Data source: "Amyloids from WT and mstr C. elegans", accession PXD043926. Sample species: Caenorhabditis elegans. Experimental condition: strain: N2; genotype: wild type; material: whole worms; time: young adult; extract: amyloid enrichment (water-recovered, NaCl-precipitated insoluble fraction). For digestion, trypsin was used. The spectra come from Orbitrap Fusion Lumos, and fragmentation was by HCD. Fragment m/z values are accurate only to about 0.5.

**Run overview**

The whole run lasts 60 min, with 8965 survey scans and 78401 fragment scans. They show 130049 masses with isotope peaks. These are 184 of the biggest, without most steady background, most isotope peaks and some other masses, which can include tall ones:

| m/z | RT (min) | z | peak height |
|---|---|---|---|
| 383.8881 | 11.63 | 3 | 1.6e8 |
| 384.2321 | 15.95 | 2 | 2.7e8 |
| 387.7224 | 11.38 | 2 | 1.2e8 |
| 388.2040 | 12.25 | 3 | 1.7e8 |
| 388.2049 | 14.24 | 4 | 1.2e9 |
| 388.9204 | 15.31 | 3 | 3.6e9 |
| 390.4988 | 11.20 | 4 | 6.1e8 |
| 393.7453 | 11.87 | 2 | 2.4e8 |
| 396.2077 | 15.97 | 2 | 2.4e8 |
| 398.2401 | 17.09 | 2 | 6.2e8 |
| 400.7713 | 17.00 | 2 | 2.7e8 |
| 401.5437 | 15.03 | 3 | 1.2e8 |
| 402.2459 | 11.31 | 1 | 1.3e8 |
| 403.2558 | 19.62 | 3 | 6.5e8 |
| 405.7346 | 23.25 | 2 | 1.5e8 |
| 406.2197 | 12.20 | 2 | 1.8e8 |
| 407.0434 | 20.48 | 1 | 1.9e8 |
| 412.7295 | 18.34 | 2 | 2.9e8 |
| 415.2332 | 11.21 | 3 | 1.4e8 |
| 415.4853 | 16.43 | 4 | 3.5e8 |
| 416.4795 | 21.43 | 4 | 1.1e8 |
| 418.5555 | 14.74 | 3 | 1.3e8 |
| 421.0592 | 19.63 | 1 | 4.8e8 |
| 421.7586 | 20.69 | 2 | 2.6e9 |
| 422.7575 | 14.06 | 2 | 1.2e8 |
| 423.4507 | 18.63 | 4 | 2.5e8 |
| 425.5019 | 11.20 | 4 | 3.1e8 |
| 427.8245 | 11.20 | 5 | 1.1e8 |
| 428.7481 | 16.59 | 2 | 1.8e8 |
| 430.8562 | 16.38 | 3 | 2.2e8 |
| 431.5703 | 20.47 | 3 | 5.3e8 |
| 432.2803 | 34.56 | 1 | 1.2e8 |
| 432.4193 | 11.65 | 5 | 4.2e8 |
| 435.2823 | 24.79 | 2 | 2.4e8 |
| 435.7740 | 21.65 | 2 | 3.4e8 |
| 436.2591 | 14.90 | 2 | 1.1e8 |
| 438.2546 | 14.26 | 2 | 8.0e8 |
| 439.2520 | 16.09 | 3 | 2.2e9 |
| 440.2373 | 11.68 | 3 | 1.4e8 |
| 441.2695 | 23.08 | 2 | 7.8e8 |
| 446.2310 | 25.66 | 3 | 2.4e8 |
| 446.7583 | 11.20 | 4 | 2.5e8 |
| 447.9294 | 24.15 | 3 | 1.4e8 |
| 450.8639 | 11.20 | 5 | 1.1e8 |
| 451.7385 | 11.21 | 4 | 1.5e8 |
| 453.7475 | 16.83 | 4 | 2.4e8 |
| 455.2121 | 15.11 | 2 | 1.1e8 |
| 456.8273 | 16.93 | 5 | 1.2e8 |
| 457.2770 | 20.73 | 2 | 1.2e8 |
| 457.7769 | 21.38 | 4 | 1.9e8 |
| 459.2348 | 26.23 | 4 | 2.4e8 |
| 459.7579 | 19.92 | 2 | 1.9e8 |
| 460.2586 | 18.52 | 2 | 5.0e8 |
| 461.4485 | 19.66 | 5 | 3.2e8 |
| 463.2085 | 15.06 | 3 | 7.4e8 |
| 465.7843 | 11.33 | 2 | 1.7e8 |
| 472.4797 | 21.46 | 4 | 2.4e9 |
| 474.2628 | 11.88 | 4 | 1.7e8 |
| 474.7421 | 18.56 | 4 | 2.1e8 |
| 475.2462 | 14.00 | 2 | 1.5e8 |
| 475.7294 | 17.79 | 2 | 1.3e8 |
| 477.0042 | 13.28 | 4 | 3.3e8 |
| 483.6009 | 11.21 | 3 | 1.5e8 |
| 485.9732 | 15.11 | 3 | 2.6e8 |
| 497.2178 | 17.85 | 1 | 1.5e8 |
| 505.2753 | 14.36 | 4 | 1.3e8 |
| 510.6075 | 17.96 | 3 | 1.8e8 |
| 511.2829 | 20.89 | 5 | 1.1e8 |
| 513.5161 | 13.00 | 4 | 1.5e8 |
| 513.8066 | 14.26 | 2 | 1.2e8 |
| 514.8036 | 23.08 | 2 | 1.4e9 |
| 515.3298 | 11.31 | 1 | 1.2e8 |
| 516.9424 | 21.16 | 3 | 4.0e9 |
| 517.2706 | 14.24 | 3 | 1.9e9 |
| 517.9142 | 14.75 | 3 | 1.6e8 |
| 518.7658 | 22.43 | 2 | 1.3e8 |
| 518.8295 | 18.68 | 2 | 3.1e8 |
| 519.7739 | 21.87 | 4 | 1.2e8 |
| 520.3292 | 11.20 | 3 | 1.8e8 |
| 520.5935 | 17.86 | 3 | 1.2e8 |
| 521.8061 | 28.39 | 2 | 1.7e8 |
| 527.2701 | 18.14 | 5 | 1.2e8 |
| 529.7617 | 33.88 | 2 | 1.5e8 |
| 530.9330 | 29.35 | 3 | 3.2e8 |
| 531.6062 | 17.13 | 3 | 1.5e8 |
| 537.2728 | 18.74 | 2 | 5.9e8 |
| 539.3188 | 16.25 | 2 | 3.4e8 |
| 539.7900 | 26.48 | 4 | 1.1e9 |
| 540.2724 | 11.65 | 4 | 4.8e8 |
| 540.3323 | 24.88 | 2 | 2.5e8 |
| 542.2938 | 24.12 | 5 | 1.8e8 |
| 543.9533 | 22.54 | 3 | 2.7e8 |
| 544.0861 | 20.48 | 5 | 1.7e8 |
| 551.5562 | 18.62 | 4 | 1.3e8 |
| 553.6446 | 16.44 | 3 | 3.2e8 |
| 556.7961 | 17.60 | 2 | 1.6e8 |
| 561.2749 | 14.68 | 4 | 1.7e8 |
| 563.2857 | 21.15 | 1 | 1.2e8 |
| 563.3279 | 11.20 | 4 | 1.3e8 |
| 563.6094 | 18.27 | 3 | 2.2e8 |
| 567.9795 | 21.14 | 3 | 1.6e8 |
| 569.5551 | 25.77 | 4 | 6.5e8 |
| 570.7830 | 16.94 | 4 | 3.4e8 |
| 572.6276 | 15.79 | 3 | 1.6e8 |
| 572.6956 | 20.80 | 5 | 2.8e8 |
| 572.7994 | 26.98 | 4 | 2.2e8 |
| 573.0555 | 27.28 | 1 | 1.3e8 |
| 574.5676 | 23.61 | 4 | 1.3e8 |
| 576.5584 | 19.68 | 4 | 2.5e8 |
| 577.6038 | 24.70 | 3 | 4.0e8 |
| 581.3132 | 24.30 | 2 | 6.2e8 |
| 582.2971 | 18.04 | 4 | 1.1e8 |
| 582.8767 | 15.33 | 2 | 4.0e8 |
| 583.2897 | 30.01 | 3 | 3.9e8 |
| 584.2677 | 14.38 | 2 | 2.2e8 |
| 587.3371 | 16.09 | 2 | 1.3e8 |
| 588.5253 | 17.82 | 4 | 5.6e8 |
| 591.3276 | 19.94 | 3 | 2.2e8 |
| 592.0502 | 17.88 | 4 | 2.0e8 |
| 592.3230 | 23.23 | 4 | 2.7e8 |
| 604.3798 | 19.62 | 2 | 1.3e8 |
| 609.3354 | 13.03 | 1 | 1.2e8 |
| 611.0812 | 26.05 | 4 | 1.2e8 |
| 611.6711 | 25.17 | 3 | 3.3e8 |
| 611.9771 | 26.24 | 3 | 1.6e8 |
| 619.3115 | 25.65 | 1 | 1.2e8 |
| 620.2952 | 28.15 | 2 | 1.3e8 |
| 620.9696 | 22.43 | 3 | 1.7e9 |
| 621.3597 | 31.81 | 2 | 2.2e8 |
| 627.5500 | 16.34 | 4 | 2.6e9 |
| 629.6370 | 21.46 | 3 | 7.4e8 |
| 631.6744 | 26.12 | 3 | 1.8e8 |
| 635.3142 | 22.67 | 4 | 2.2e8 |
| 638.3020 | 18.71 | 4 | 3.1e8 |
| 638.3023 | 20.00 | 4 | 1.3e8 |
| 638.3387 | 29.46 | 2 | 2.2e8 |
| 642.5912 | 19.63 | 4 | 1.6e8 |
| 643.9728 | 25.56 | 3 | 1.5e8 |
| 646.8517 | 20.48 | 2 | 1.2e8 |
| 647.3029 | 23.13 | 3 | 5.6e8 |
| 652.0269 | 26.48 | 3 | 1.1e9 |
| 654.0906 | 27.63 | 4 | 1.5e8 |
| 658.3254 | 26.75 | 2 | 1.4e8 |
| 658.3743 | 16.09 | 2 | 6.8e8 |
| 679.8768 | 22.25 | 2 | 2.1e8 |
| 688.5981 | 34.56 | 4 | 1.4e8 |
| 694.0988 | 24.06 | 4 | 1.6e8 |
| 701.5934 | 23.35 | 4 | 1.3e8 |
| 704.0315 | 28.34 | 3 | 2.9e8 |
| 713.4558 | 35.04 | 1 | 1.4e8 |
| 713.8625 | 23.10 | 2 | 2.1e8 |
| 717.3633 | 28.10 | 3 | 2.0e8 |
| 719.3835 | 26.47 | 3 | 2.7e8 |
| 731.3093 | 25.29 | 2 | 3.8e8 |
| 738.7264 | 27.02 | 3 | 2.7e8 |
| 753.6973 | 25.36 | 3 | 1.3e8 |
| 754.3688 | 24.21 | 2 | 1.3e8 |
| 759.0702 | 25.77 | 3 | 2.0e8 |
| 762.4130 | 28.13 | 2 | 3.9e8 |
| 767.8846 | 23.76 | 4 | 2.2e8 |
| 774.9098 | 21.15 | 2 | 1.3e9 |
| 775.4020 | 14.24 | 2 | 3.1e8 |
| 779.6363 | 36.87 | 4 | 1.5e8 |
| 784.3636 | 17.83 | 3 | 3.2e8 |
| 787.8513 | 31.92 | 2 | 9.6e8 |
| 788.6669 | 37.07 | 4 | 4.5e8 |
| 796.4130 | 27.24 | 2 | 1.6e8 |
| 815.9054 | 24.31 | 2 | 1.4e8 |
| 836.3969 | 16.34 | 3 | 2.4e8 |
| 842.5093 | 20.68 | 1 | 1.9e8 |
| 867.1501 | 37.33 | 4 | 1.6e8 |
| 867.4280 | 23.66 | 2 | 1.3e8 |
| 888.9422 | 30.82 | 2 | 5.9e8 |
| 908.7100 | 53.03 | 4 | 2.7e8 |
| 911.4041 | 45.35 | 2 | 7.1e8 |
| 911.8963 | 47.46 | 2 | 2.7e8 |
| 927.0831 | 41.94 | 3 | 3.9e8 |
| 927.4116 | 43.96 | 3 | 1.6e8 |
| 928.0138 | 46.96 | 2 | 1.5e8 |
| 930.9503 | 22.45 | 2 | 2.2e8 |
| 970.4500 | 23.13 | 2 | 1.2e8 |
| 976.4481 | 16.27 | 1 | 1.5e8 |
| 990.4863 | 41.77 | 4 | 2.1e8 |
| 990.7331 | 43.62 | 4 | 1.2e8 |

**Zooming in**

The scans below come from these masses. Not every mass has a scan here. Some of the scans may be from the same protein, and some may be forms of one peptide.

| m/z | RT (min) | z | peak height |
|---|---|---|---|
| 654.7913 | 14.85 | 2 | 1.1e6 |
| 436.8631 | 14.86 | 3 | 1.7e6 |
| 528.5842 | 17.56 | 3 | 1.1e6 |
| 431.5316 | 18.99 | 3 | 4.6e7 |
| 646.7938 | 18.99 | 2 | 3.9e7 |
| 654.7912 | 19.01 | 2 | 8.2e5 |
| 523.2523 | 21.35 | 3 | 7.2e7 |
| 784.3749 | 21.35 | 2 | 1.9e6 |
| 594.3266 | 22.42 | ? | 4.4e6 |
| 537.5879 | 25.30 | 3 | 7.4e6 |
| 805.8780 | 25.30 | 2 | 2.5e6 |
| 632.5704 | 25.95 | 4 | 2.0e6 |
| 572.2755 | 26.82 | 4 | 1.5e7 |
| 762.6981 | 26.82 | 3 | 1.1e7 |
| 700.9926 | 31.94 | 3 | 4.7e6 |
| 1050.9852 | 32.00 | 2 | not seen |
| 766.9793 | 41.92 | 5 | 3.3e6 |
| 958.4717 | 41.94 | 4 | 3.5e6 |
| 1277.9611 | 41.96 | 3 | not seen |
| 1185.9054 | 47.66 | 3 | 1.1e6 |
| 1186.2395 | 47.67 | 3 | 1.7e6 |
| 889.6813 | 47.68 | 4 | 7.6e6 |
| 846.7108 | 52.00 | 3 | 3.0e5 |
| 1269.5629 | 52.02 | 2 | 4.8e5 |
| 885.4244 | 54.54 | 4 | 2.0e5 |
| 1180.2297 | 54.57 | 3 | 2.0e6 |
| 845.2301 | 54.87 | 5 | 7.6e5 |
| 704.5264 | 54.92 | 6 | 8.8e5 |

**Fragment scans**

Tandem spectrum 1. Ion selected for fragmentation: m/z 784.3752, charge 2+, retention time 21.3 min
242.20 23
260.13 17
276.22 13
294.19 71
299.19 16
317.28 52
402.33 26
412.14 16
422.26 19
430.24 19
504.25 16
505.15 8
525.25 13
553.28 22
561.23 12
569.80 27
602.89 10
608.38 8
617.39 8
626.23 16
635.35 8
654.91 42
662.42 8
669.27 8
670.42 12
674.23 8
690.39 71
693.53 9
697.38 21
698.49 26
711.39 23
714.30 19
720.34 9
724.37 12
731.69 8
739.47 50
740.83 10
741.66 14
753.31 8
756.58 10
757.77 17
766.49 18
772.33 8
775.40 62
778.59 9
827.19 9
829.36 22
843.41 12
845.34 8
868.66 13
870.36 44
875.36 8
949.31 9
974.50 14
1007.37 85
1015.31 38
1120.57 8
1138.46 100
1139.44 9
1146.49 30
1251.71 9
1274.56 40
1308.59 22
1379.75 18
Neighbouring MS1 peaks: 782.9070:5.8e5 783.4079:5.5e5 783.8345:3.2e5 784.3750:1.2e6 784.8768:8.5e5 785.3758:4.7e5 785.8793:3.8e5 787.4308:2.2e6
Peak identities: 294.19 [y2 +FK]; 422.26 [y3 +K]; 553.28 [y4 +M]; 739.47 [y6 +GE]; 870.36 [y7 +M]; 1007.37 [y8 +H]; 504.25 [y8^2]; 1138.46 [y9 +M]; 569.80 [y9^2]; 1251.71 [y10 +I]; 626.23 [y10^2]; 1308.59 [y11 +G]; 654.91 [y11^2]; 1379.75 [y12 +A]; 690.39 [y12^2]; 740.83 [y13^2 +T]; 260.13 [b3 +STA]; 317.28 [b4 +G]; 430.24 [b5 +I]; 561.23 [b6 +M]; 829.36 [b8 +HM]; 1015.31 [b10 +GE]; 1146.49 [b11 +M]; 1274.56 [b12 +K]; 711.39 [b13^2 +F]; 276.22 [y2-18]; 1120.57 [y9-18]; 242.20 [b3-18]; 299.19 [b4-18]; 412.14 [b5-18]; 775.40 [parent-18^2]; 1139.44 [y9+i]
Best match: STAGIMHMGEMKFK
Match confidence: 99%
Protein: Myosin-3 (myo-3, P12844)

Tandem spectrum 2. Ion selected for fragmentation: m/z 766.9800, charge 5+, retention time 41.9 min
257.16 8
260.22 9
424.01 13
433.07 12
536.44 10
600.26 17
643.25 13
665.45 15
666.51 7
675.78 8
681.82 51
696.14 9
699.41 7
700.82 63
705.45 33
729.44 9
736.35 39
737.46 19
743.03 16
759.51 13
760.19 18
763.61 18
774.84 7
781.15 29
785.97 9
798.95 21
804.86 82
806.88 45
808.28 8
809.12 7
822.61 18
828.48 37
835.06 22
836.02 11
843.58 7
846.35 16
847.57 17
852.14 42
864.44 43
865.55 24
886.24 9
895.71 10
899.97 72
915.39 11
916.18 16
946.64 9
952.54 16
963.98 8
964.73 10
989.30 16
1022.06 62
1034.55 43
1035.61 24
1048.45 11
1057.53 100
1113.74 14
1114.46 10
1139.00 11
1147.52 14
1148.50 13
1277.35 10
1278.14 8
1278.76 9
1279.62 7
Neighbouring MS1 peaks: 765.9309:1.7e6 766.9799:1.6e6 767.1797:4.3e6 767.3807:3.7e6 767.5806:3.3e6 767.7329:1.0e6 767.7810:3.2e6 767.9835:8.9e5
Peak identities: 260.22 [y2 +LK]; 665.45 [y5 +EEF]; 736.35 [y6 +A]; 864.44 [y7 +Q]; 1034.55 [y9 +GI]; 1147.52 [y10 +L]; 1278.76 [y11 +M]; 700.82 [b11^2]; 806.88 [b13^2 +PD]; 835.06 [b14^2 +G]; 963.98 [b16^2 +EE]; 705.45 [b18^3 +DA]; 1113.74 [b19^2 +L]; 743.03 [b19^3]; 804.86 [b21^3 +NA]; 828.48 [b22^3 +A]; 1277.35 [b23^2 +A]; 852.14 [b23^3]; 536.44 [y4 or b8^2]; 895.71 [y17^2 or b24^3]; 763.61 [parent-18^5]; 666.51 [y5+i]; 737.46 [y6+i]; 865.55 [y7+i]; 1035.61 [y9+i]; 1279.62 [y11+i]
Best match: FKQRPREEQAEPDGEEDALNAAAMLGIQAEEFLK
Match confidence: 99%
Protein: Myosin-3 (myo-3, P12844)

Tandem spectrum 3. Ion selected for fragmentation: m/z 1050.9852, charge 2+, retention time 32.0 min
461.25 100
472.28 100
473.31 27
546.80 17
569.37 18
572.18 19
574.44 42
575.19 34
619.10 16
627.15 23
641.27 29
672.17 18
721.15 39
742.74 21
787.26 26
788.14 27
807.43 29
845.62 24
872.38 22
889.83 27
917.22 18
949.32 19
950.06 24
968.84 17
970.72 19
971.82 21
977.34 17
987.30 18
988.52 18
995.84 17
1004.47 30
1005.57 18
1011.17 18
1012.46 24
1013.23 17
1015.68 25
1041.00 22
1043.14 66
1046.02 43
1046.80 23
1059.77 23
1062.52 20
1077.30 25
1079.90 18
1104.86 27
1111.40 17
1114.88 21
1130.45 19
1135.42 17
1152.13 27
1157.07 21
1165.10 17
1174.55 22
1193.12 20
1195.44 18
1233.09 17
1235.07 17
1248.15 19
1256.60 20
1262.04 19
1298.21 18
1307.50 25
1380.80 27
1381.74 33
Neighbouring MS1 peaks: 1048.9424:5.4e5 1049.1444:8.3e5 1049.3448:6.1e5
Peak identities: 472.28 [y4]; 845.62 [y8]; 1380.80 [y12]; 461.25 [b3 +C[Carbamidomethyl]YH]; 574.44 [b4 +I]; 721.15 [b5 +F]; 1012.46 [b7 +YQ]; 1256.60 [b9 +IM]; 569.37 [y5-18]; 473.31 [y4+i]
Best match: C[Carbamidomethyl]YHIFYQIMSGNDPSLR
Match confidence: 98%
Protein: Myosin-3 (myo-3, P12844)

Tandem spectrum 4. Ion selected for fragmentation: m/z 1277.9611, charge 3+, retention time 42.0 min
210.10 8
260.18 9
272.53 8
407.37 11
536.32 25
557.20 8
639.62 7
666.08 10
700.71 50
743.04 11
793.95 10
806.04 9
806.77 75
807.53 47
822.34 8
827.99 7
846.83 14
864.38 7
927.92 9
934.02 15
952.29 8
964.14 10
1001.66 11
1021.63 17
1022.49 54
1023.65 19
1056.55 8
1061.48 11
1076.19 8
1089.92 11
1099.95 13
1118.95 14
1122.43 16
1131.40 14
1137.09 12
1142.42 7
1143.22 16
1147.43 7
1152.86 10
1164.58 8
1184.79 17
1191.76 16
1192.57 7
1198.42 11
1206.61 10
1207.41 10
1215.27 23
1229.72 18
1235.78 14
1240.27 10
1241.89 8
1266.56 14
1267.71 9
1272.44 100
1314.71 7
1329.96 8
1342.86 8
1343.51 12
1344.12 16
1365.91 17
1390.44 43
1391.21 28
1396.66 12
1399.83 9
Peak identities: 260.18 [y2 +LK]; 536.32 [y4 +EF]; 864.38 [y7 +QAE]; 1147.43 [y10 +LGI]; 700.71 [b11^2]; 806.77 [b13^2 +PD]; 964.14 [b16^2 +GEE]; 1021.63 [b17^2 +D]; 1241.89 [b22^2]; 1342.86 [b24^2 +AM]; 1142.42 [b31^3]; 1390.44 [b25-18^2]; 407.37 [y3 or b6^2]
Best match: FKQRPREEQAEPDGEEDALNAAAMLGIQAEEFLK isolated at M+1
Match confidence: 85%
Protein: Myosin-3 (myo-3, P12844)

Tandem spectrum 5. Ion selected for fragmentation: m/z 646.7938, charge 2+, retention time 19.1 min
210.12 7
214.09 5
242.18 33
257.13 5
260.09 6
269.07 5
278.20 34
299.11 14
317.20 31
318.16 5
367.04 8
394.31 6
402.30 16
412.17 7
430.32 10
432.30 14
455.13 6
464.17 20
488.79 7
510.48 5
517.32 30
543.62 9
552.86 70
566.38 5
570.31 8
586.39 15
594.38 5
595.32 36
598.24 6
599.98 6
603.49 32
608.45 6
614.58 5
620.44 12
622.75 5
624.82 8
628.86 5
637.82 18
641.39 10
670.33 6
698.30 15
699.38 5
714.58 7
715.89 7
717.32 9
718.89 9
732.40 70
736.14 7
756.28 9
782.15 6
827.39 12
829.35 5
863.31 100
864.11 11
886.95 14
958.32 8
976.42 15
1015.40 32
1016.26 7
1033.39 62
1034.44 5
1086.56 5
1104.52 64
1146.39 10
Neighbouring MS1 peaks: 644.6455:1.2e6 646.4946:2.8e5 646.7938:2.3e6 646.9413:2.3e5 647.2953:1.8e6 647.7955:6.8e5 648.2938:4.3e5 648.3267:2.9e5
Relative to scan 1, the neutral mass is about 275.16 Da lighter. Shared peaks include that scan's b4, b5, b8, b10 and b11. Shifted by that mass: that scan's y4 to 278.20 (y2 here), y6 to 464.17 (y4 here), y7 to 595.32 (y5 here), y8 to 732.40 (y6 here), y9 to 863.31 (y7 here).
Peak identities: 278.20 [y2 +MK]; 464.17 [y4 +GE]; 595.32 [y5 +M]; 732.40 [y6 +H]; 863.31 [y7 +M]; 432.30 [y7^2]; 976.42 [y8 +I]; 488.79 [y8^2]; 1033.39 [y9 +G]; 517.32 [y9^2]; 1104.52 [y10 +A]; 552.86 [y10^2]; 603.49 [y11^2 +T]; 317.20 [b4]; 430.32 [b5 +I]; 698.30 [b7 +MH]; 829.35 [b8 +M]; 1015.40 [b10 +GE]; 1146.39 [b11 +M]; 958.32 [y8-18]; 1086.56 [y10-18]; 242.18 [b3-18]; 299.11 [b4-18]; 412.17 [b5-18]; 402.30 [a5]; 670.33 [a7]; 637.82 [parent-18^2]; 699.38 [b7+i]; 864.11 [y7+i]; 1016.26 [b10+i]; 1034.44 [y9+i]
Best match: STAGIMHMGEMK
Match confidence: 99%
Protein: Myosin-3 (myo-3, P12844)

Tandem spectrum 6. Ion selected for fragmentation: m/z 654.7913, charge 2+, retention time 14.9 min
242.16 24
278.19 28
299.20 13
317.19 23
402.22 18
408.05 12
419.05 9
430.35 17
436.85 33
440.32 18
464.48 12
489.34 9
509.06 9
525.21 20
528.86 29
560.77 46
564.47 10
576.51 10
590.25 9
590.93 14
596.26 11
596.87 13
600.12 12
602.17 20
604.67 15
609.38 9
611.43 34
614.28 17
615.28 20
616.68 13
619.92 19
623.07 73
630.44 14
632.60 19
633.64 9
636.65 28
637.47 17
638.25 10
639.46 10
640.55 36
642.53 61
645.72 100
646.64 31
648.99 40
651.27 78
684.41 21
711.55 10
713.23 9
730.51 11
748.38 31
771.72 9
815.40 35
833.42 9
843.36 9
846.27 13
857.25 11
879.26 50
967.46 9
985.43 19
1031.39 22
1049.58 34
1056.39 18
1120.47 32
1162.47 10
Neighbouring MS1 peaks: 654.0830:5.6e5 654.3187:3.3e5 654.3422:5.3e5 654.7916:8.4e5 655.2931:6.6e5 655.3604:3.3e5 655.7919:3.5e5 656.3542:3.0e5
Against scan 5, this peptide measures about 15.99 Da heavier. Shared peaks include that scan's b4, b5, y2 and y4. Moved by the same mass, divided by the ion's charge: scan 5's b10 to 1031.39, b11 to 1162.47, y6 to 748.38, y7 to 879.26, y7^2 to 440.32.
Peak identities: 278.19 [y2 +MK]; 464.48 [y4 +GE]; 748.38 [y6 +HM[Oxidation]]; 879.26 [y7 +M]; 440.32 [y7^2]; 1049.58 [y9 +GI]; 1120.47 [y10 +A]; 560.77 [y10^2]; 317.19 [b4]; 430.35 [b5 +I]; 1031.39 [b10]; 1162.47 [b11 +M]; 242.16 [b3-18]; 299.20 [b4-18]; 402.22 [a5]; 611.43 [y5 or y11^2]; 645.72 [parent-18^2]
Best match: STAGIMHM[Oxidation]GEMK
Match confidence: 98%
Protein: Myosin-3 (myo-3, P12844)

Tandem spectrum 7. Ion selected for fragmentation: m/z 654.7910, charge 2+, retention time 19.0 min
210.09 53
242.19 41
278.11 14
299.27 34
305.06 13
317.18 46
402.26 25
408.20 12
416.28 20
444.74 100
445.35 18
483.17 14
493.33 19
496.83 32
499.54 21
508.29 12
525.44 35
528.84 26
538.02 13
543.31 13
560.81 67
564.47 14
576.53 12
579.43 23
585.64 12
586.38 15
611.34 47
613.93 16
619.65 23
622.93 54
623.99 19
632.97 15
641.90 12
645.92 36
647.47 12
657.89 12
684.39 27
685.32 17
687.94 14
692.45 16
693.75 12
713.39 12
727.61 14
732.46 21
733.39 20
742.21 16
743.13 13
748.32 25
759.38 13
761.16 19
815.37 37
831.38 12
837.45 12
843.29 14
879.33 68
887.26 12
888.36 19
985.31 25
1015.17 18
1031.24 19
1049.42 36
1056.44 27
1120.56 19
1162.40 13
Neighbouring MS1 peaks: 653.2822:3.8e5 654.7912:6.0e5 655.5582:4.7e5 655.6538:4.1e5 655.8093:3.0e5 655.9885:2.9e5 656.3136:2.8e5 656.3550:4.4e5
Same precursor as scan 6, but 4 min later. A modification may sit on another residue here, which would move the fragments between the two sites. Recurring here: that scan's b4, b10, b11, y2, y7, y9, y10 and y10^2.
Peak identities: 278.11 [y2 +MK]; 732.46 [y6]; 879.33 [y7 +M[Oxidation]]; 496.83 [y8^2 +I]; 1049.42 [y9 +G]; 525.44 [y9^2]; 1120.56 [y10 +A]; 560.81 [y10^2]; 611.34 [y11^2 +T]; 317.18 [b4]; 1031.24 [b10]; 1162.40 [b11 +M]; 242.19 [b3-18]; 299.27 [b4-18]; 402.26 [a5]; 645.92 [parent-18^2]
Best match: STAGIM[Oxidation]HMGEMK
Match confidence: 75%
Other possibilities: STAGIMHM[Oxidation]GEMK - 20%
Protein: Myosin-3 (myo-3, P12844)

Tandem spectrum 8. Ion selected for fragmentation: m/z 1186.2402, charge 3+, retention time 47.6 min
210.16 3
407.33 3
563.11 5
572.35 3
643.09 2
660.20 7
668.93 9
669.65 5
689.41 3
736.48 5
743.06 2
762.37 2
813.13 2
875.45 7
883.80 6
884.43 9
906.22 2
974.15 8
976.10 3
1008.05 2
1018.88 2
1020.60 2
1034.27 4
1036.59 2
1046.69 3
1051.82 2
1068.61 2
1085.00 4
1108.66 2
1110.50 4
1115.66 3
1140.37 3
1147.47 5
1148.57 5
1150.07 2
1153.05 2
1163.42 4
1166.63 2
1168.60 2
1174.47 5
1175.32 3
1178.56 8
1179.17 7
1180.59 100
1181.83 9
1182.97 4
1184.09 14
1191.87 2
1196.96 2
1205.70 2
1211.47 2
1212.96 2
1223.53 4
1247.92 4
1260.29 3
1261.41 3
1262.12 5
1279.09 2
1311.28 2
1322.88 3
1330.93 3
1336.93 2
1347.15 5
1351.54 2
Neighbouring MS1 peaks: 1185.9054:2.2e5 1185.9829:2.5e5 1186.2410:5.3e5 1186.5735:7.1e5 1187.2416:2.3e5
Peak identities: 407.33 [y3 +FLK]; 1147.47 [y10]; 1110.50 [y21^2]; 668.93 [b11^2]; 1068.61 [b19^2]; 1180.59 [parent-17^3]
Best match: QRPREEQAEPDGEEDALNAAAMLGIQAEEFLK isolated at M+1
Match confidence: 85%
Protein: Myosin-3 (myo-3, P12844)

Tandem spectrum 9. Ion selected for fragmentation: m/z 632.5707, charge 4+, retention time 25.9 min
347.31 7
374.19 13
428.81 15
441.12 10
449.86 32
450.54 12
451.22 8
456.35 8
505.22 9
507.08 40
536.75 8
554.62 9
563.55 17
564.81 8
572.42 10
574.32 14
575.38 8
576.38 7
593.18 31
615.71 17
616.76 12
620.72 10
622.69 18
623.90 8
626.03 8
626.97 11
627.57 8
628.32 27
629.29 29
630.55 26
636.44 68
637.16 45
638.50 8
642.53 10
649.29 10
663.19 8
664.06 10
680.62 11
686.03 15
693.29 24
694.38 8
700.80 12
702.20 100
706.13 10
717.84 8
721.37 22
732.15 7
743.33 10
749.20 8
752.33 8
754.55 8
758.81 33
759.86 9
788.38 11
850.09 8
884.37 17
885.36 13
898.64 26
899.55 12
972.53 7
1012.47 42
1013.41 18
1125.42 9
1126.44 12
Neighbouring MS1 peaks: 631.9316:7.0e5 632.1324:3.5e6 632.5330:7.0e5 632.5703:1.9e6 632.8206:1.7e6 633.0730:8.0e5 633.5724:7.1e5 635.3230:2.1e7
Compared with scan 3, this peptide measures about 426.30 Da heavier. Shared peaks include that scan's b4, b5 and b7. Moved by the same mass: that scan's y4 to 898.64 (y8 here).
Peak identities: 898.64 [y8]; 449.86 [y8^2]; 564.81 [y10^2 +ND]; 593.18 [y11^2 +G]; 636.44 [y12^2 +S]; 702.20 [y13^2 +M]; 758.81 [y14^2 +I]; 574.32 [b4]; 721.37 [b5 +F]; 884.37 [b6 +Y]; 1012.47 [b7 +Q]; 507.08 [b7^2]; 563.55 [b8^2 +I]; 700.80 [b11^2 +MSG]; 627.57 [y12-18^2]; 899.55 [y8+i]; 1013.41 [b7+i]
Best match: C[Carbamidomethyl]YHIFYQIMSGNDPSLRGKLK
Match confidence: 99%
Protein: Myosin-3 (myo-3, P12844)

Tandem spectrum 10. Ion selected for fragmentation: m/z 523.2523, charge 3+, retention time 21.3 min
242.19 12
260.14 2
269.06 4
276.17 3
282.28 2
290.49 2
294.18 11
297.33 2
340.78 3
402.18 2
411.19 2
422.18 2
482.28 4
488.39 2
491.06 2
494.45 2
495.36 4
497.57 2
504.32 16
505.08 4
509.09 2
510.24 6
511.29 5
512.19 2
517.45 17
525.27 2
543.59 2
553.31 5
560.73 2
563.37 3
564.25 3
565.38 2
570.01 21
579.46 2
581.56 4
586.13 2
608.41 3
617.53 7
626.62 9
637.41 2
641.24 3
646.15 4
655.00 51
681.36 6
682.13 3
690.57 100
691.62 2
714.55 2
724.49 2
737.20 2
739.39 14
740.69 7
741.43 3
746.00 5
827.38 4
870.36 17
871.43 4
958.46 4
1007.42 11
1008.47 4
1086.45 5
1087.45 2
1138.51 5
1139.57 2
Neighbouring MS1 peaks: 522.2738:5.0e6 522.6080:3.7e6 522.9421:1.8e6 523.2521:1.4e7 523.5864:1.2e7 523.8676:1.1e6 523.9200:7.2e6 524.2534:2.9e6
Same neutral mass as scan 1, at another charge and at about the same time. The peaks in common include that scan's y7, y8, y8^2, y9, y9^2, y10^2, y11^2 and y12^2.
Peak identities: 294.18 [y2 +FK]; 422.18 [y3 +K]; 553.31 [y4 +M]; 739.39 [y6 +GE]; 870.36 [y7 +M]; 1007.42 [y8 +H]; 504.32 [y8^2]; 1138.51 [y9 +M]; 570.01 [y9^2]; 626.62 [y10^2 +I]; 655.00 [y11^2 +G]; 690.57 [y12^2 +A]; 260.14 [b3 +STA]; 276.17 [y2-18]; 242.19 [b3-18]; 402.18 [a5]; 517.45 [parent-18^3]; 871.43 [y7+i]; 1008.47 [y8+i]; 1139.57 [y9+i]
Best match: STAGIMHMGEMKFK
Match confidence: 99%
Protein: Myosin-3 (myo-3, P12844)

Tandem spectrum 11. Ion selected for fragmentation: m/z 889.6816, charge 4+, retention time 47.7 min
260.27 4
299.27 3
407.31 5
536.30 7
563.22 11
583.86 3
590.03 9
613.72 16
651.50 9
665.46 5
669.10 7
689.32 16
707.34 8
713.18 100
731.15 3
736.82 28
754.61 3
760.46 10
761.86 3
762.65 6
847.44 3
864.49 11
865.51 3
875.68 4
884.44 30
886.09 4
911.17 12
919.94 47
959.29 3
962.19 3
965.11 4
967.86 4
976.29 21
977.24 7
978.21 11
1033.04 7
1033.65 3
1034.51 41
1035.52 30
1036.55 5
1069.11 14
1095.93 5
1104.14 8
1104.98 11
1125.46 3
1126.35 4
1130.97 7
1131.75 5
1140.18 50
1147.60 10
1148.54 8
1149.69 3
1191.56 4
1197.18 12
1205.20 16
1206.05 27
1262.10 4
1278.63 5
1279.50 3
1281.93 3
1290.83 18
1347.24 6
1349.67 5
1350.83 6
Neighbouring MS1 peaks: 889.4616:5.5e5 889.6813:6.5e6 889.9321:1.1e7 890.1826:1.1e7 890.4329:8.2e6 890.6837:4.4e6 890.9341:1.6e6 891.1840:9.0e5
Relative to scan 2, the neutral mass is about 275.17 Da lighter. The peaks in common include that scan's y2, y5, y7, y9, y10 and y11. Shifted by that mass, divided by the ion's charge: that scan's b11^2 to 563.22 (b9^2 here), b18^3 to 613.72 (b16^3 here), b19^2 to 976.29 (b17^2 here), b23^3 to 760.46 (b21^3 here).
Peak identities: 260.27 [y2 +LK]; 407.31 [y3 +F]; 536.30 [y4 +E]; 665.46 [y5 +E]; 864.49 [y7 +QA]; 1034.51 [y9 +GI]; 1147.60 [y10 +L]; 1278.63 [y11 +M]; 1349.67 [y12 +A]; 563.22 [b9^2]; 761.86 [b13^2]; 613.72 [b16^3 +EDA]; 976.29 [b17^2 +L]; 1033.04 [b18^2 +N]; 689.32 [b18^3]; 1104.14 [b20^2 +AA]; 760.46 [b21^3 +A]; 1205.20 [b22^2 +M]; 847.44 [y7-17]; 865.51 [y7+i]; 1035.52 [y9+i]; 1148.54 [y10+i]; 1279.50 [y11+i]
Best match: QRPREEQAEPDGEEDALNAAAMLGIQAEEFLK
Match confidence: 99%
Protein: Myosin-3 (myo-3, P12844)

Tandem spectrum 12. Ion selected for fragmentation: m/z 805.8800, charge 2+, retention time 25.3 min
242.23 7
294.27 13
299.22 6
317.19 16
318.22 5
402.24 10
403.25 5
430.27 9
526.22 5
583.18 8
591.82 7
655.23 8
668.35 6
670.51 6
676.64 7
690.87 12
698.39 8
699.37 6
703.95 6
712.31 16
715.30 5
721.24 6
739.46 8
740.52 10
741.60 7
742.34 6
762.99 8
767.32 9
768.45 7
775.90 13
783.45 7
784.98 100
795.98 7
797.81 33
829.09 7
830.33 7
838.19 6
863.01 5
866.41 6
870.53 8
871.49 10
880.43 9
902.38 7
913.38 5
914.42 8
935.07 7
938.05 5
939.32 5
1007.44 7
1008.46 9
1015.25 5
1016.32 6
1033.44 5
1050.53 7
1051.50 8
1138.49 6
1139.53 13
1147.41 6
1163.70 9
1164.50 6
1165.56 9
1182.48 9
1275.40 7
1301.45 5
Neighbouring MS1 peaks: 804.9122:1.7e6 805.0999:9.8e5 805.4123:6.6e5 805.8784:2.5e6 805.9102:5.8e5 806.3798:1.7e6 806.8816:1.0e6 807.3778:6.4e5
Compared with scan 1, this peptide measures about 43.01 Da heavier. Recurring here: that scan's b4, b5 and y2. Shifted by that mass, divided by the ion's charge: that scan's y7 to 913.38, y8 to 1050.53, y12^2 to 712.31.
Peak identities: 294.27 [y2 +FK]; 913.38 [y7]; 1050.53 [y8 +H]; 712.31 [y12^2]; 317.19 [b4]; 430.27 [b5 +I]; 698.39 [b7 +MH]; 1033.44 [y8-17]; 1163.70 [y9-18]; 242.23 [b3-18]; 299.22 [b4-18]; 402.24 [a5]; 797.81 [parent-17^2]
Best match: STAGIMHMGEMK[Carbamyl]FK
Match confidence: 75%
Protein: Myosin-3 (myo-3, P12844), if the peptide is right

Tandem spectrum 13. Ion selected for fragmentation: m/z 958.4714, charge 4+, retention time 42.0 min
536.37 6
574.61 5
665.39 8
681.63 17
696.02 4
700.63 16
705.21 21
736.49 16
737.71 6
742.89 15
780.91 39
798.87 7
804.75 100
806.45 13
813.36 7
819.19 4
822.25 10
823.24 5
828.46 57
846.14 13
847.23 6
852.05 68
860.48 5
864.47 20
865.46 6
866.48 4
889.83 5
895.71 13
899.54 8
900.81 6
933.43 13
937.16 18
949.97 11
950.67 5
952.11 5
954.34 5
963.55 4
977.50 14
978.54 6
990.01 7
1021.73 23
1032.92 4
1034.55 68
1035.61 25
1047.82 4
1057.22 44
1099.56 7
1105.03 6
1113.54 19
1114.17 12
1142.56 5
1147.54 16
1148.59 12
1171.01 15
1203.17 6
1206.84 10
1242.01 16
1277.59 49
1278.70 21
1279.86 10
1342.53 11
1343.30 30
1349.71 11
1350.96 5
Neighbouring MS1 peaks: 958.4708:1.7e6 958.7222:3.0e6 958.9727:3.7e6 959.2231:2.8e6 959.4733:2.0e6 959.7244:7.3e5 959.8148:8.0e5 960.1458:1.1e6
Same neutral mass as scan 2, in a different charge state and at about the same time. Shared peaks include scan 2's b23^2, b23^3, y5, y6, y7, y9, y10 and y11.
Peak identities: 665.39 [y5]; 736.49 [y6 +A]; 864.47 [y7 +Q]; 977.50 [y8 +I]; 1034.55 [y9 +G]; 1147.54 [y10 +L]; 1278.70 [y11 +M]; 1349.71 [y12 +A]; 813.36 [b6]; 700.63 [b11^2]; 806.45 [b13^2 +PD]; 899.54 [b15^2 +GE]; 1021.73 [b17^2 +ED]; 681.63 [b17^3]; 1057.22 [b18^2 +A]; 705.21 [b18^3]; 1113.54 [b19^2 +L]; 742.89 [b19^3]; 1171.01 [b20^2 +N]; 780.91 [b20^3]; 804.75 [b21^3 +A]; 1242.01 [b22^2 +A]; 828.46 [b22^3]; 1277.59 [b23^2 +A]; 852.05 [b23^3]; 1342.53 [b24^2 +M]; 933.43 [b25^3 +L]; 895.71 [y17^2 or b24^3]; 865.46 [y7+i]; 978.54 [y8+i]; 1035.61 [y9+i]; 1148.59 [y10+i]; 1279.86 [y11+i]
Best match: FKQRPREEQAEPDGEEDALNAAAMLGIQAEEFLK
Match confidence: 99%
Protein: Myosin-3 (myo-3, P12844)

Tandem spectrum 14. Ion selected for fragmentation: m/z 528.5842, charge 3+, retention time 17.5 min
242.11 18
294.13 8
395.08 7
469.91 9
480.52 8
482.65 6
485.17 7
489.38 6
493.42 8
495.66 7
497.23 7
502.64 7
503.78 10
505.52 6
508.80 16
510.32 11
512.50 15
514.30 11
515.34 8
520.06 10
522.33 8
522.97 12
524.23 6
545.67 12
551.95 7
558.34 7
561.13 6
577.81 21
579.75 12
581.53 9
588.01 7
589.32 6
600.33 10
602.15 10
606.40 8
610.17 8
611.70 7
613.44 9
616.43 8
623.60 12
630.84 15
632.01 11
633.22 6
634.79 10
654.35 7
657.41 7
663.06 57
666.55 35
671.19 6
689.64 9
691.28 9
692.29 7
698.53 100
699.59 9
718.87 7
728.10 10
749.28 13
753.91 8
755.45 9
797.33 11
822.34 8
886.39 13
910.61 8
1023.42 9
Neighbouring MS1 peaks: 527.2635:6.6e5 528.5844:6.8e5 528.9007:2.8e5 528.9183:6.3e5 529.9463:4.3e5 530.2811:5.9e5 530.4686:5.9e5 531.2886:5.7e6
Relative to scan 1, this peptide measures about 15.99 Da heavier. The peaks in common include scan 1's b6 and y2. Shifted by that mass, divided by the ion's charge: that scan's y6 to 755.45, y8 to 1023.42, y8^2 to 512.50, y9^2 to 577.81, y11^2 to 663.06.
Peak identities: 294.13 [y2 +FK]; 755.45 [y6]; 1023.42 [y8 +HM]; 512.50 [y8^2]; 577.81 [y9^2 +M]; 634.79 [y10^2 +I]; 663.06 [y11^2 +G]; 749.28 [y13^2 +TA]; 561.13 [b6]; 242.11 [b3-18]; 698.53 [y12^2 or y5]; 886.39 [y7 or b9]; 522.97 [parent-18^3]
Best match: STAGIMHMGEM[Oxidation]KFK
Match confidence: 90%
Other possibilities: STAGIMHM[Oxidation]GEMKFK - 5%
Protein: Myosin-3 (myo-3, P12844)

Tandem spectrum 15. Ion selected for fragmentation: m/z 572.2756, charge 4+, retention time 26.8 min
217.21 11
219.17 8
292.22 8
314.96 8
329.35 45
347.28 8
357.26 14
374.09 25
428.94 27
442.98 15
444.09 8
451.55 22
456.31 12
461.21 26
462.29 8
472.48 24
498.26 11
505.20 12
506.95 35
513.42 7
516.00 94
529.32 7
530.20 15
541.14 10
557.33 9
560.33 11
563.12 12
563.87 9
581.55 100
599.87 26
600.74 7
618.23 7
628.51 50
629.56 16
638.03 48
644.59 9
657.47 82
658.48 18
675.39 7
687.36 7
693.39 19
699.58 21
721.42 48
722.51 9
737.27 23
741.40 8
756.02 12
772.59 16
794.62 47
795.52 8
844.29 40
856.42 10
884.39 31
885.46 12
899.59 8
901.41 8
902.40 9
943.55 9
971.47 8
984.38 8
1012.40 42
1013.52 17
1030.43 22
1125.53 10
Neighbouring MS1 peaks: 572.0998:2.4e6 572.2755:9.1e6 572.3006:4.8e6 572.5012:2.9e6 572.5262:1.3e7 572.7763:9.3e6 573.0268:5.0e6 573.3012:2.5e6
Against scan 3, this peptide measures about 185.12 Da heavier. The peaks in common include that scan's b3, b5 and b7. Shifted by that mass: that scan's y4 to 657.47 (y6 here), y8 to 1030.43 (y10 here).
Peak identities: 560.33 [y5]; 657.47 [y6 +P]; 329.35 [y6^2]; 772.59 [y7 +D]; 943.55 [y9 +GN]; 472.48 [y9^2]; 1030.43 [y10 +S]; 516.00 [y10^2]; 581.55 [y11^2 +M]; 638.03 [y12^2 +I]; 461.21 [b3 +C[Carbamidomethyl]YH]; 721.42 [b5 +IF]; 884.39 [b6 +Y]; 442.98 [b6^2]; 1012.40 [b7 +Q]; 506.95 [b7^2]; 1125.53 [b8 +I]; 456.31 [y4-17]; 462.29 [b3+i]; 658.48 [y6+i]; 722.51 [b5+i]; 885.46 [b6+i]; 1013.52 [b7+i]
Best match: C[Carbamidomethyl]YHIFYQIMSGNDPSLRGK
Match confidence: 99%
Protein: Myosin-3 (myo-3, P12844)

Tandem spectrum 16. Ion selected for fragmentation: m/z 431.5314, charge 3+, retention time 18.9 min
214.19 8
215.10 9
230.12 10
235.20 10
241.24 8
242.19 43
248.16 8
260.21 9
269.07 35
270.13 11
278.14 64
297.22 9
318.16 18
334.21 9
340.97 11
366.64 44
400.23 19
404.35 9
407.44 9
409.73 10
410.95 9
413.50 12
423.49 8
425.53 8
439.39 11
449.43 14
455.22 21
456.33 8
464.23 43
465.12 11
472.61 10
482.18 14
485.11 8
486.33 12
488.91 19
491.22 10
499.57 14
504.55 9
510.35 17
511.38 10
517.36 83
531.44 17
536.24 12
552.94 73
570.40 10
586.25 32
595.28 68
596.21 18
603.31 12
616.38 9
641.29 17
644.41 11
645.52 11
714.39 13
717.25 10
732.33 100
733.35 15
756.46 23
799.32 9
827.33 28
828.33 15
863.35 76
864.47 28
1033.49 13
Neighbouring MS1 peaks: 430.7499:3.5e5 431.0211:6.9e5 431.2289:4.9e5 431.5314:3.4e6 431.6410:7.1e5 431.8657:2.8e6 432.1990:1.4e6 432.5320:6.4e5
The same neutral mass as scan 5, at another charge and at about the same time. The peaks in common include scan 5's y5, y6, y7, y8^2, y9, y9^2, y10^2 and y11^2.
Peak identities: 278.14 [y2 +MK]; 464.23 [y4 +GE]; 595.28 [y5 +M]; 732.33 [y6 +H]; 366.64 [y6^2]; 863.35 [y7 +M]; 488.91 [y8^2 +I]; 1033.49 [y9 +G]; 517.36 [y9^2]; 552.94 [y10^2 +A]; 603.31 [y11^2 +T]; 242.19 [b3-18]; 260.21 [b3 or y2-18]; 465.12 [y4+i]; 596.21 [y5+i]; 733.35 [y6+i]; 864.47 [y7+i]
Best match: STAGIMHMGEMK
Match confidence: 99%
Protein: Myosin-3 (myo-3, P12844)

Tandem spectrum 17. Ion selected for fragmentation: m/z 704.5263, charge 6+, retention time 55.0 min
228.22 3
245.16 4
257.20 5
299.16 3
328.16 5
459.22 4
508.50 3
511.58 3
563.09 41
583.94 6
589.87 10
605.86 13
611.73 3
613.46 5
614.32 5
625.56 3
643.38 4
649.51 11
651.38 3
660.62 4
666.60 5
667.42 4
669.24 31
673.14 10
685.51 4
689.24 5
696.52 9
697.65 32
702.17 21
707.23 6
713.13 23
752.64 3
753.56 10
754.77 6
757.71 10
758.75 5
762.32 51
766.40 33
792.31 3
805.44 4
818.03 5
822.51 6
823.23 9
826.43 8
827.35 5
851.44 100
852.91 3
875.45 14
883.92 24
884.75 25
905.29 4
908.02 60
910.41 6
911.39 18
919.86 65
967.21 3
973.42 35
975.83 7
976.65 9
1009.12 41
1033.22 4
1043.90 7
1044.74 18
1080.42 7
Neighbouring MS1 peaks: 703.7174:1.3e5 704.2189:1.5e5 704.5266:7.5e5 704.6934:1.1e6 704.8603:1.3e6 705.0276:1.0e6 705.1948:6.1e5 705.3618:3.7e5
Peak identities: 614.32 [y5]; 685.51 [y6 +A]; 766.40 [y13^2]; 908.02 [y16^2 +LGI]; 973.42 [y17^2 +M]; 696.52 [y19^3 +AA]; 563.09 [b9^2]; 669.24 [b11^2 +PD]; 697.65 [b12^2 +G]; 762.32 [b13^2 +E]; 826.43 [b14^2 +E]; 883.92 [b15^2 +D]; 919.86 [b16^2 +A]; 257.20 [a2]
Best match: QRPREEQAEPDGEEDALNAAAMLGIQAEEFLKALTKPR
Match confidence: 99%
Protein: Myosin-3 (myo-3, P12844)

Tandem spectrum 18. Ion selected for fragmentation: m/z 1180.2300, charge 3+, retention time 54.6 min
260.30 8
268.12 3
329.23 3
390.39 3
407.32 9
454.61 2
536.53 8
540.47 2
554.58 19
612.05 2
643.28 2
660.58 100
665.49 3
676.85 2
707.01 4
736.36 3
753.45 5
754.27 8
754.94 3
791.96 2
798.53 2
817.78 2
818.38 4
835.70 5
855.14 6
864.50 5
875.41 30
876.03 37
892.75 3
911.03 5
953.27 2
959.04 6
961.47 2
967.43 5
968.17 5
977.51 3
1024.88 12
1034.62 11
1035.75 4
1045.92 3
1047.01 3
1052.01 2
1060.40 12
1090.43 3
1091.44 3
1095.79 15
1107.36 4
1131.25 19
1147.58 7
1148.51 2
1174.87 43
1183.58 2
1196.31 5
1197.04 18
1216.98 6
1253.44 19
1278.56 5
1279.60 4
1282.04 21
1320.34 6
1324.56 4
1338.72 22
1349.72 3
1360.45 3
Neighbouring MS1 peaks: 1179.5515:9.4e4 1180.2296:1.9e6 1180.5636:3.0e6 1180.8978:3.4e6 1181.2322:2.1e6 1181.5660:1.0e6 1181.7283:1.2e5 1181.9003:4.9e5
Compared with scan 11, this peptide measures about 17.03 Da lighter. The peaks in common include that scan's y2, y3, y4, y5, y7, y9, y10 and y12. Moved by the same mass, divided by the ion's charge: scan 11's b9^2 to 554.58, b13^2 to 753.45, b17^2 to 967.43, b18^2 to 1024.88, b20^2 to 1095.79.
Peak identities: 260.30 [y2 +LK]; 407.32 [y3 +F]; 536.53 [y4 +E]; 665.49 [y5 +E]; 736.36 [y6 +A]; 864.50 [y7 +Q]; 977.51 [y8 +I]; 1034.62 [y9 +G]; 1147.58 [y10 +L]; 1349.72 [y12 +AM]; 268.12 [b2 +[Gln->pyro-Glu]-QR]; 554.58 [b9^2]; 660.58 [b11^2 +PD]; 753.45 [b13^2 +GE]; 875.41 [b15^2 +ED]; 911.03 [b16^2 +A]; 967.43 [b17^2 +L]; 1024.88 [b18^2 +N]; 1060.40 [b19^2 +A]; 1095.79 [b20^2 +A]; 1131.25 [b21^2 +A]; 1253.44 [b23^2 +ML]; 1282.04 [b24^2 +G]; 961.47 [b8-17]; 1035.75 [y9+i]; 1148.51 [y10+i]
Best match: [Gln->pyro-Glu]-QRPREEQAEPDGEEDALNAAAMLGIQAEEFLK
Match confidence: 99%
Protein: Myosin-3 (myo-3, P12844)

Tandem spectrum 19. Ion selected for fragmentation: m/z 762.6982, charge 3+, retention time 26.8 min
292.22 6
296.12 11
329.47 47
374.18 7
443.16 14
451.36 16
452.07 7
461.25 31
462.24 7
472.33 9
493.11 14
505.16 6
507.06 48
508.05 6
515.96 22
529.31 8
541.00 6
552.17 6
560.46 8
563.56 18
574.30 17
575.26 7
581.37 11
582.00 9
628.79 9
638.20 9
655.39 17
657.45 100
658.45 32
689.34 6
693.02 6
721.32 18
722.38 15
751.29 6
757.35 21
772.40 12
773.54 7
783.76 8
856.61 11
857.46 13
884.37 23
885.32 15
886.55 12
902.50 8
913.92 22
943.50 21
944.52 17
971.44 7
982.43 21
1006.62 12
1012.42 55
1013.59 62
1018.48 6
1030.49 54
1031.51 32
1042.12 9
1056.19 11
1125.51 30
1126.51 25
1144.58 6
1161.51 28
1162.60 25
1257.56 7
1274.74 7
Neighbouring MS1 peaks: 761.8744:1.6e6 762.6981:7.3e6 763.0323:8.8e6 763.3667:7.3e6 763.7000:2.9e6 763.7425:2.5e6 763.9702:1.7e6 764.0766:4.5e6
The same neutral mass as scan 15, at another charge and at about the same time. Recurring here: scan 15's y6^2, y7, y9, y9^2, y10, y10^2, y11^2 and y12^2.
Peak identities: 560.46 [y5]; 657.45 [y6 +P]; 329.47 [y6^2]; 772.40 [y7 +D]; 943.50 [y9 +GN]; 472.33 [y9^2]; 1030.49 [y10 +S]; 515.96 [y10^2]; 1161.51 [y11 +M]; 581.37 [y11^2]; 1274.74 [y12 +I]; 638.20 [y12^2]; 783.76 [y14^2 +YQ]; 913.92 [y16^2 +IF]; 982.43 [y17^2 +H]; 655.39 [y17^3]; 461.25 [b3 +C[Carbamidomethyl]YH]; 574.30 [b4 +I]; 721.32 [b5 +F]; 884.37 [b6 +Y]; 1012.42 [b7 +Q]; 1125.51 [b8 +I]; 563.56 [b8^2]; 1042.12 [b17^2]; 1144.58 [y11-17]; 1257.56 [y12-17]; 693.02 [y13-18^2]; 296.12 [a2]; 443.16 [b3-18 or b6^2]; 507.06 [b7^2 or y10-18^2]; 628.79 [b9^2 or y12-18^2]; 462.24 [b3+i]; 575.26 [b4+i]; 658.45 [y6+i]; 773.54 [y7+i]; 885.32 [b6+i]; 1031.51 [y10+i]; 1126.51 [b8+i]; 1162.60 [y11+i]
Best match: C[Carbamidomethyl]YHIFYQIMSGNDPSLRGK
Match confidence: 99%
Protein: Myosin-3 (myo-3, P12844)

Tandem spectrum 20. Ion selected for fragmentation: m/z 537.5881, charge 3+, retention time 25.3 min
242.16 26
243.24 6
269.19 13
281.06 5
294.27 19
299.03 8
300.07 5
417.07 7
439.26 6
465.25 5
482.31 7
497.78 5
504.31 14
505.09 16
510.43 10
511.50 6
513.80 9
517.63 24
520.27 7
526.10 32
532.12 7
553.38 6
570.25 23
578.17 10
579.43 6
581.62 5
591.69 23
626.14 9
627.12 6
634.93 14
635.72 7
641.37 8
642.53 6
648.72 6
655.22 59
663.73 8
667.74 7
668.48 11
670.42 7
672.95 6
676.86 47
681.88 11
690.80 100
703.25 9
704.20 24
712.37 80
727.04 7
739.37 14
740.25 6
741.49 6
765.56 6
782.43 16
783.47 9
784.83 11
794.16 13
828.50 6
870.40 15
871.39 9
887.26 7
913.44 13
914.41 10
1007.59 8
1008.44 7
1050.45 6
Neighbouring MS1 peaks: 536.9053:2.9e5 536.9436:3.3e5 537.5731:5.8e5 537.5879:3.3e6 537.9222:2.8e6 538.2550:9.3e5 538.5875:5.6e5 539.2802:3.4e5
Peak identities: none made
Best match: unknown

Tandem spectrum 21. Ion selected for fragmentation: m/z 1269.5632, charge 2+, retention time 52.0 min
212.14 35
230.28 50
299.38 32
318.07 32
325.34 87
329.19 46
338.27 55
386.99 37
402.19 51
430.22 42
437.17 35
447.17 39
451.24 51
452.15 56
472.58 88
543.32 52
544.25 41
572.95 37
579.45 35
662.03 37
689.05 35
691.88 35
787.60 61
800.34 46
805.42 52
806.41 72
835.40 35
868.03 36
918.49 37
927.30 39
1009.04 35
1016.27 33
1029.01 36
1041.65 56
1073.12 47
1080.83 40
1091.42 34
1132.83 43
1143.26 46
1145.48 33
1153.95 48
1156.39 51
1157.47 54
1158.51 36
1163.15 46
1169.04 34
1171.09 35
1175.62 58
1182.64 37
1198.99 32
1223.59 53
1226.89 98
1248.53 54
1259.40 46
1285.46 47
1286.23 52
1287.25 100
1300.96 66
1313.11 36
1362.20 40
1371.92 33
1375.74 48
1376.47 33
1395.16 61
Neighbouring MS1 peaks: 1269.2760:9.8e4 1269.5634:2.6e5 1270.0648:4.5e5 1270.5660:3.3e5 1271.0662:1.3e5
Peak identities: 338.27 [y2 +YR]; 451.24 [y3 +L]; 927.30 [y7]; 1041.65 [y8 +N]; 1156.39 [y9 +D]; 1285.46 [y10 +E]; 543.32 [b5]; 805.42 [b7 +FD]; 918.49 [b8 +I]
Best match: LTQEAFDIMGFEDNETMDLYR
Match confidence: 99%
Protein: Myosin-3 (myo-3, P12844)

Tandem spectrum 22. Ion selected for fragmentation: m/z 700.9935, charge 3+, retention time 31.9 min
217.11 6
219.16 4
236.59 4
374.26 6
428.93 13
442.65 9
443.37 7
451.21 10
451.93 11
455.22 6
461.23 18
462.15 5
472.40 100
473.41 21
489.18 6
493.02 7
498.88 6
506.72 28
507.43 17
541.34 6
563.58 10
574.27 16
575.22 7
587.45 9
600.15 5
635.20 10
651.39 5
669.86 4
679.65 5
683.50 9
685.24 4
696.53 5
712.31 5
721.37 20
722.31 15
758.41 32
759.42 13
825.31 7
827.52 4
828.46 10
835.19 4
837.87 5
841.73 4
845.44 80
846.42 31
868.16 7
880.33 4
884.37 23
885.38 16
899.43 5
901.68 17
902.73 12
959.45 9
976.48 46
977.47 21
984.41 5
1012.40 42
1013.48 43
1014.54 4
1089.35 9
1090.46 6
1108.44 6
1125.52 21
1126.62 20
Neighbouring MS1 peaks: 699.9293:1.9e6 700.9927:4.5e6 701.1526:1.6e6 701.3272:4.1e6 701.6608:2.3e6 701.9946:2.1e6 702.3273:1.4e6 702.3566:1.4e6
Same neutral mass as scan 3, in a different charge state and at about the same time. Shared peaks include scan 3's b3, b4, b5, b7, y4 and y8.
Peak identities: 472.40 [y4]; 758.41 [y7 +GND]; 845.44 [y8 +S]; 976.48 [y9 +M]; 461.23 [b3 +C[Carbamidomethyl]YH]; 574.27 [b4 +I]; 721.37 [b5 +F]; 884.37 [b6 +Y]; 442.65 [b6^2]; 1012.40 [b7 +Q]; 506.72 [b7^2]; 1125.52 [b8 +I]; 563.58 [b8^2]; 828.46 [y8-17]; 959.45 [y9-17]; 462.15 [b3+i]; 473.41 [y4+i]; 575.22 [b4+i]; 759.42 [y7+i]; 846.42 [y8+i]; 885.38 [b6+i]; 977.47 [y9+i]
Best match: C[Carbamidomethyl]YHIFYQIMSGNDPSLR
Match confidence: 99%
Protein: Myosin-3 (myo-3, P12844)

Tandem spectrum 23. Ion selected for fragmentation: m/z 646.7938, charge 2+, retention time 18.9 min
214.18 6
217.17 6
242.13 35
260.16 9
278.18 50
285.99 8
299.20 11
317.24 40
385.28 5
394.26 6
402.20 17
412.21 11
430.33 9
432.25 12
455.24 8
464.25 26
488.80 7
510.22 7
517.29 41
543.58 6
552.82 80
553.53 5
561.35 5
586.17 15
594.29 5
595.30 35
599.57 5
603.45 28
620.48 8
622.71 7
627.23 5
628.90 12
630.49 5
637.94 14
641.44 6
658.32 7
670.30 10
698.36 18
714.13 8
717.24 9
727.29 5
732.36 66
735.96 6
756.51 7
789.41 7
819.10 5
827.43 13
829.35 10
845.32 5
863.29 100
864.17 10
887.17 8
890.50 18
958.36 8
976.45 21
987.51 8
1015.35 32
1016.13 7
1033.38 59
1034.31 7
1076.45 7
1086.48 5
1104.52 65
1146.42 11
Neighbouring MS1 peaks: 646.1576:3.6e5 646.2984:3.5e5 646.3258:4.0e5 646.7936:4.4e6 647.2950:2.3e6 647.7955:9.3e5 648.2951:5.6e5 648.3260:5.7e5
Same precursor as scan 5 and at about the same time. Recurring here: scan 5's y7^2, y8, y8^2, y9, y9^2, y10, y10^2 and y11^2.
Peak identities: 278.18 [y2 +MK]; 464.25 [y4 +GE]; 595.30 [y5 +M]; 732.36 [y6 +H]; 863.29 [y7 +M]; 432.25 [y7^2]; 976.45 [y8 +I]; 488.80 [y8^2]; 1033.38 [y9 +G]; 517.29 [y9^2]; 1104.52 [y10 +A]; 552.82 [y10^2]; 603.45 [y11^2 +T]; 260.16 [b3 +STA]; 317.24 [b4 +G]; 430.33 [b5 +I]; 561.35 [b6 +M]; 698.36 [b7 +H]; 829.35 [b8 +M]; 1015.35 [b10 +GE]; 1146.42 [b11 +M]; 845.32 [y7-18]; 958.36 [y8-18]; 1086.48 [y10-18]; 242.13 [b3-18]; 299.20 [b4-18]; 412.21 [b5-18]; 402.20 [a5]; 987.51 [a10]; 637.94 [parent-18^2]; 864.17 [y7+i]; 1034.31 [y9+i]
Best match: STAGIMHMGEMK
Match confidence: 99%
Protein: Myosin-3 (myo-3, P12844)

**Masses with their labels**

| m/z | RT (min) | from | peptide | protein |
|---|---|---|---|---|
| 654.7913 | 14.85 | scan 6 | STAGIMHM[Oxidation]GEMK | myo-3 |
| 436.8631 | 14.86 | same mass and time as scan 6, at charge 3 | STAGIMHM[Oxidation]GEMK | myo-3 |
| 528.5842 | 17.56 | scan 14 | STAGIMHMGEM[Oxidation]KFK (site uncertain) | myo-3 |
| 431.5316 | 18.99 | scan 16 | STAGIMHMGEMK | myo-3 |
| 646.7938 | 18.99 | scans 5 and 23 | STAGIMHMGEMK | myo-3 |
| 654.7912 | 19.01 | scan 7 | STAGIM[Oxidation]HMGEMK (site uncertain) | myo-3 |
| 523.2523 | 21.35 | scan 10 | STAGIMHMGEMKFK | myo-3 |
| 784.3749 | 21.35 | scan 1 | STAGIMHMGEMKFK | myo-3 |
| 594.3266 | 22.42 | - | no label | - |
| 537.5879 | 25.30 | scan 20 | no label | - |
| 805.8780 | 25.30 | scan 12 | STAGIMHMGEMK[Carbamyl]FK (uncertain) | myo-3, if the peptide is right |
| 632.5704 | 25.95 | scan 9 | C[Carbamidomethyl]YHIFYQIMSGNDPSLRGKLK | myo-3 |
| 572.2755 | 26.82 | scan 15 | C[Carbamidomethyl]YHIFYQIMSGNDPSLRGK | myo-3 |
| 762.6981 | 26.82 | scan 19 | C[Carbamidomethyl]YHIFYQIMSGNDPSLRGK | myo-3 |
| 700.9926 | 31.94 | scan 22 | C[Carbamidomethyl]YHIFYQIMSGNDPSLR | myo-3 |
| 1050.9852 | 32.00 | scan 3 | C[Carbamidomethyl]YHIFYQIMSGNDPSLR | myo-3 |
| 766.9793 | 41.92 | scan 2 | FKQRPREEQAEPDGEEDALNAAAMLGIQAEEFLK | myo-3 |
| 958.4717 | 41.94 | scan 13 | FKQRPREEQAEPDGEEDALNAAAMLGIQAEEFLK | myo-3 |
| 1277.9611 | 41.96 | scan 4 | FKQRPREEQAEPDGEEDALNAAAMLGIQAEEFLK isolated at M+1 | myo-3 |
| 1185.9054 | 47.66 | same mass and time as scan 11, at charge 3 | QRPREEQAEPDGEEDALNAAAMLGIQAEEFLK | myo-3 |
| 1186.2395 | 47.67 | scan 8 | QRPREEQAEPDGEEDALNAAAMLGIQAEEFLK isolated at M+1 | myo-3 |
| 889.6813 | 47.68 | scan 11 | QRPREEQAEPDGEEDALNAAAMLGIQAEEFLK | myo-3 |
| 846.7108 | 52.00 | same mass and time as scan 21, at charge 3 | LTQEAFDIMGFEDNETMDLYR | myo-3 |
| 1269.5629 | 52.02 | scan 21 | LTQEAFDIMGFEDNETMDLYR | myo-3 |
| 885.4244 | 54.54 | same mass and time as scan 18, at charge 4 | [Gln->pyro-Glu]-QRPREEQAEPDGEEDALNAAAMLGIQAEEFLK | myo-3 |
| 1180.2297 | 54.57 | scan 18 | [Gln->pyro-Glu]-QRPREEQAEPDGEEDALNAAAMLGIQAEEFLK | myo-3 |
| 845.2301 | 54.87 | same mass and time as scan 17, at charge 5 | QRPREEQAEPDGEEDALNAAAMLGIQAEEFLKALTKPR | myo-3 |
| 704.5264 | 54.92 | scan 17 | QRPREEQAEPDGEEDALNAAAMLGIQAEEFLKALTKPR | myo-3 |

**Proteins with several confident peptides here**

- Scans 1, 2, 3, 4, 5, 6, 7, 8, 9, 10, 11, 13, 14, 15, 16, 17, 18, 19, 21, 22 and 23: 9 peptides of Myosin-3 (myo-3, P12844). These scans cover residues 285-305 and 334-406 of its 1969 residues. Scan 12 may belong here too.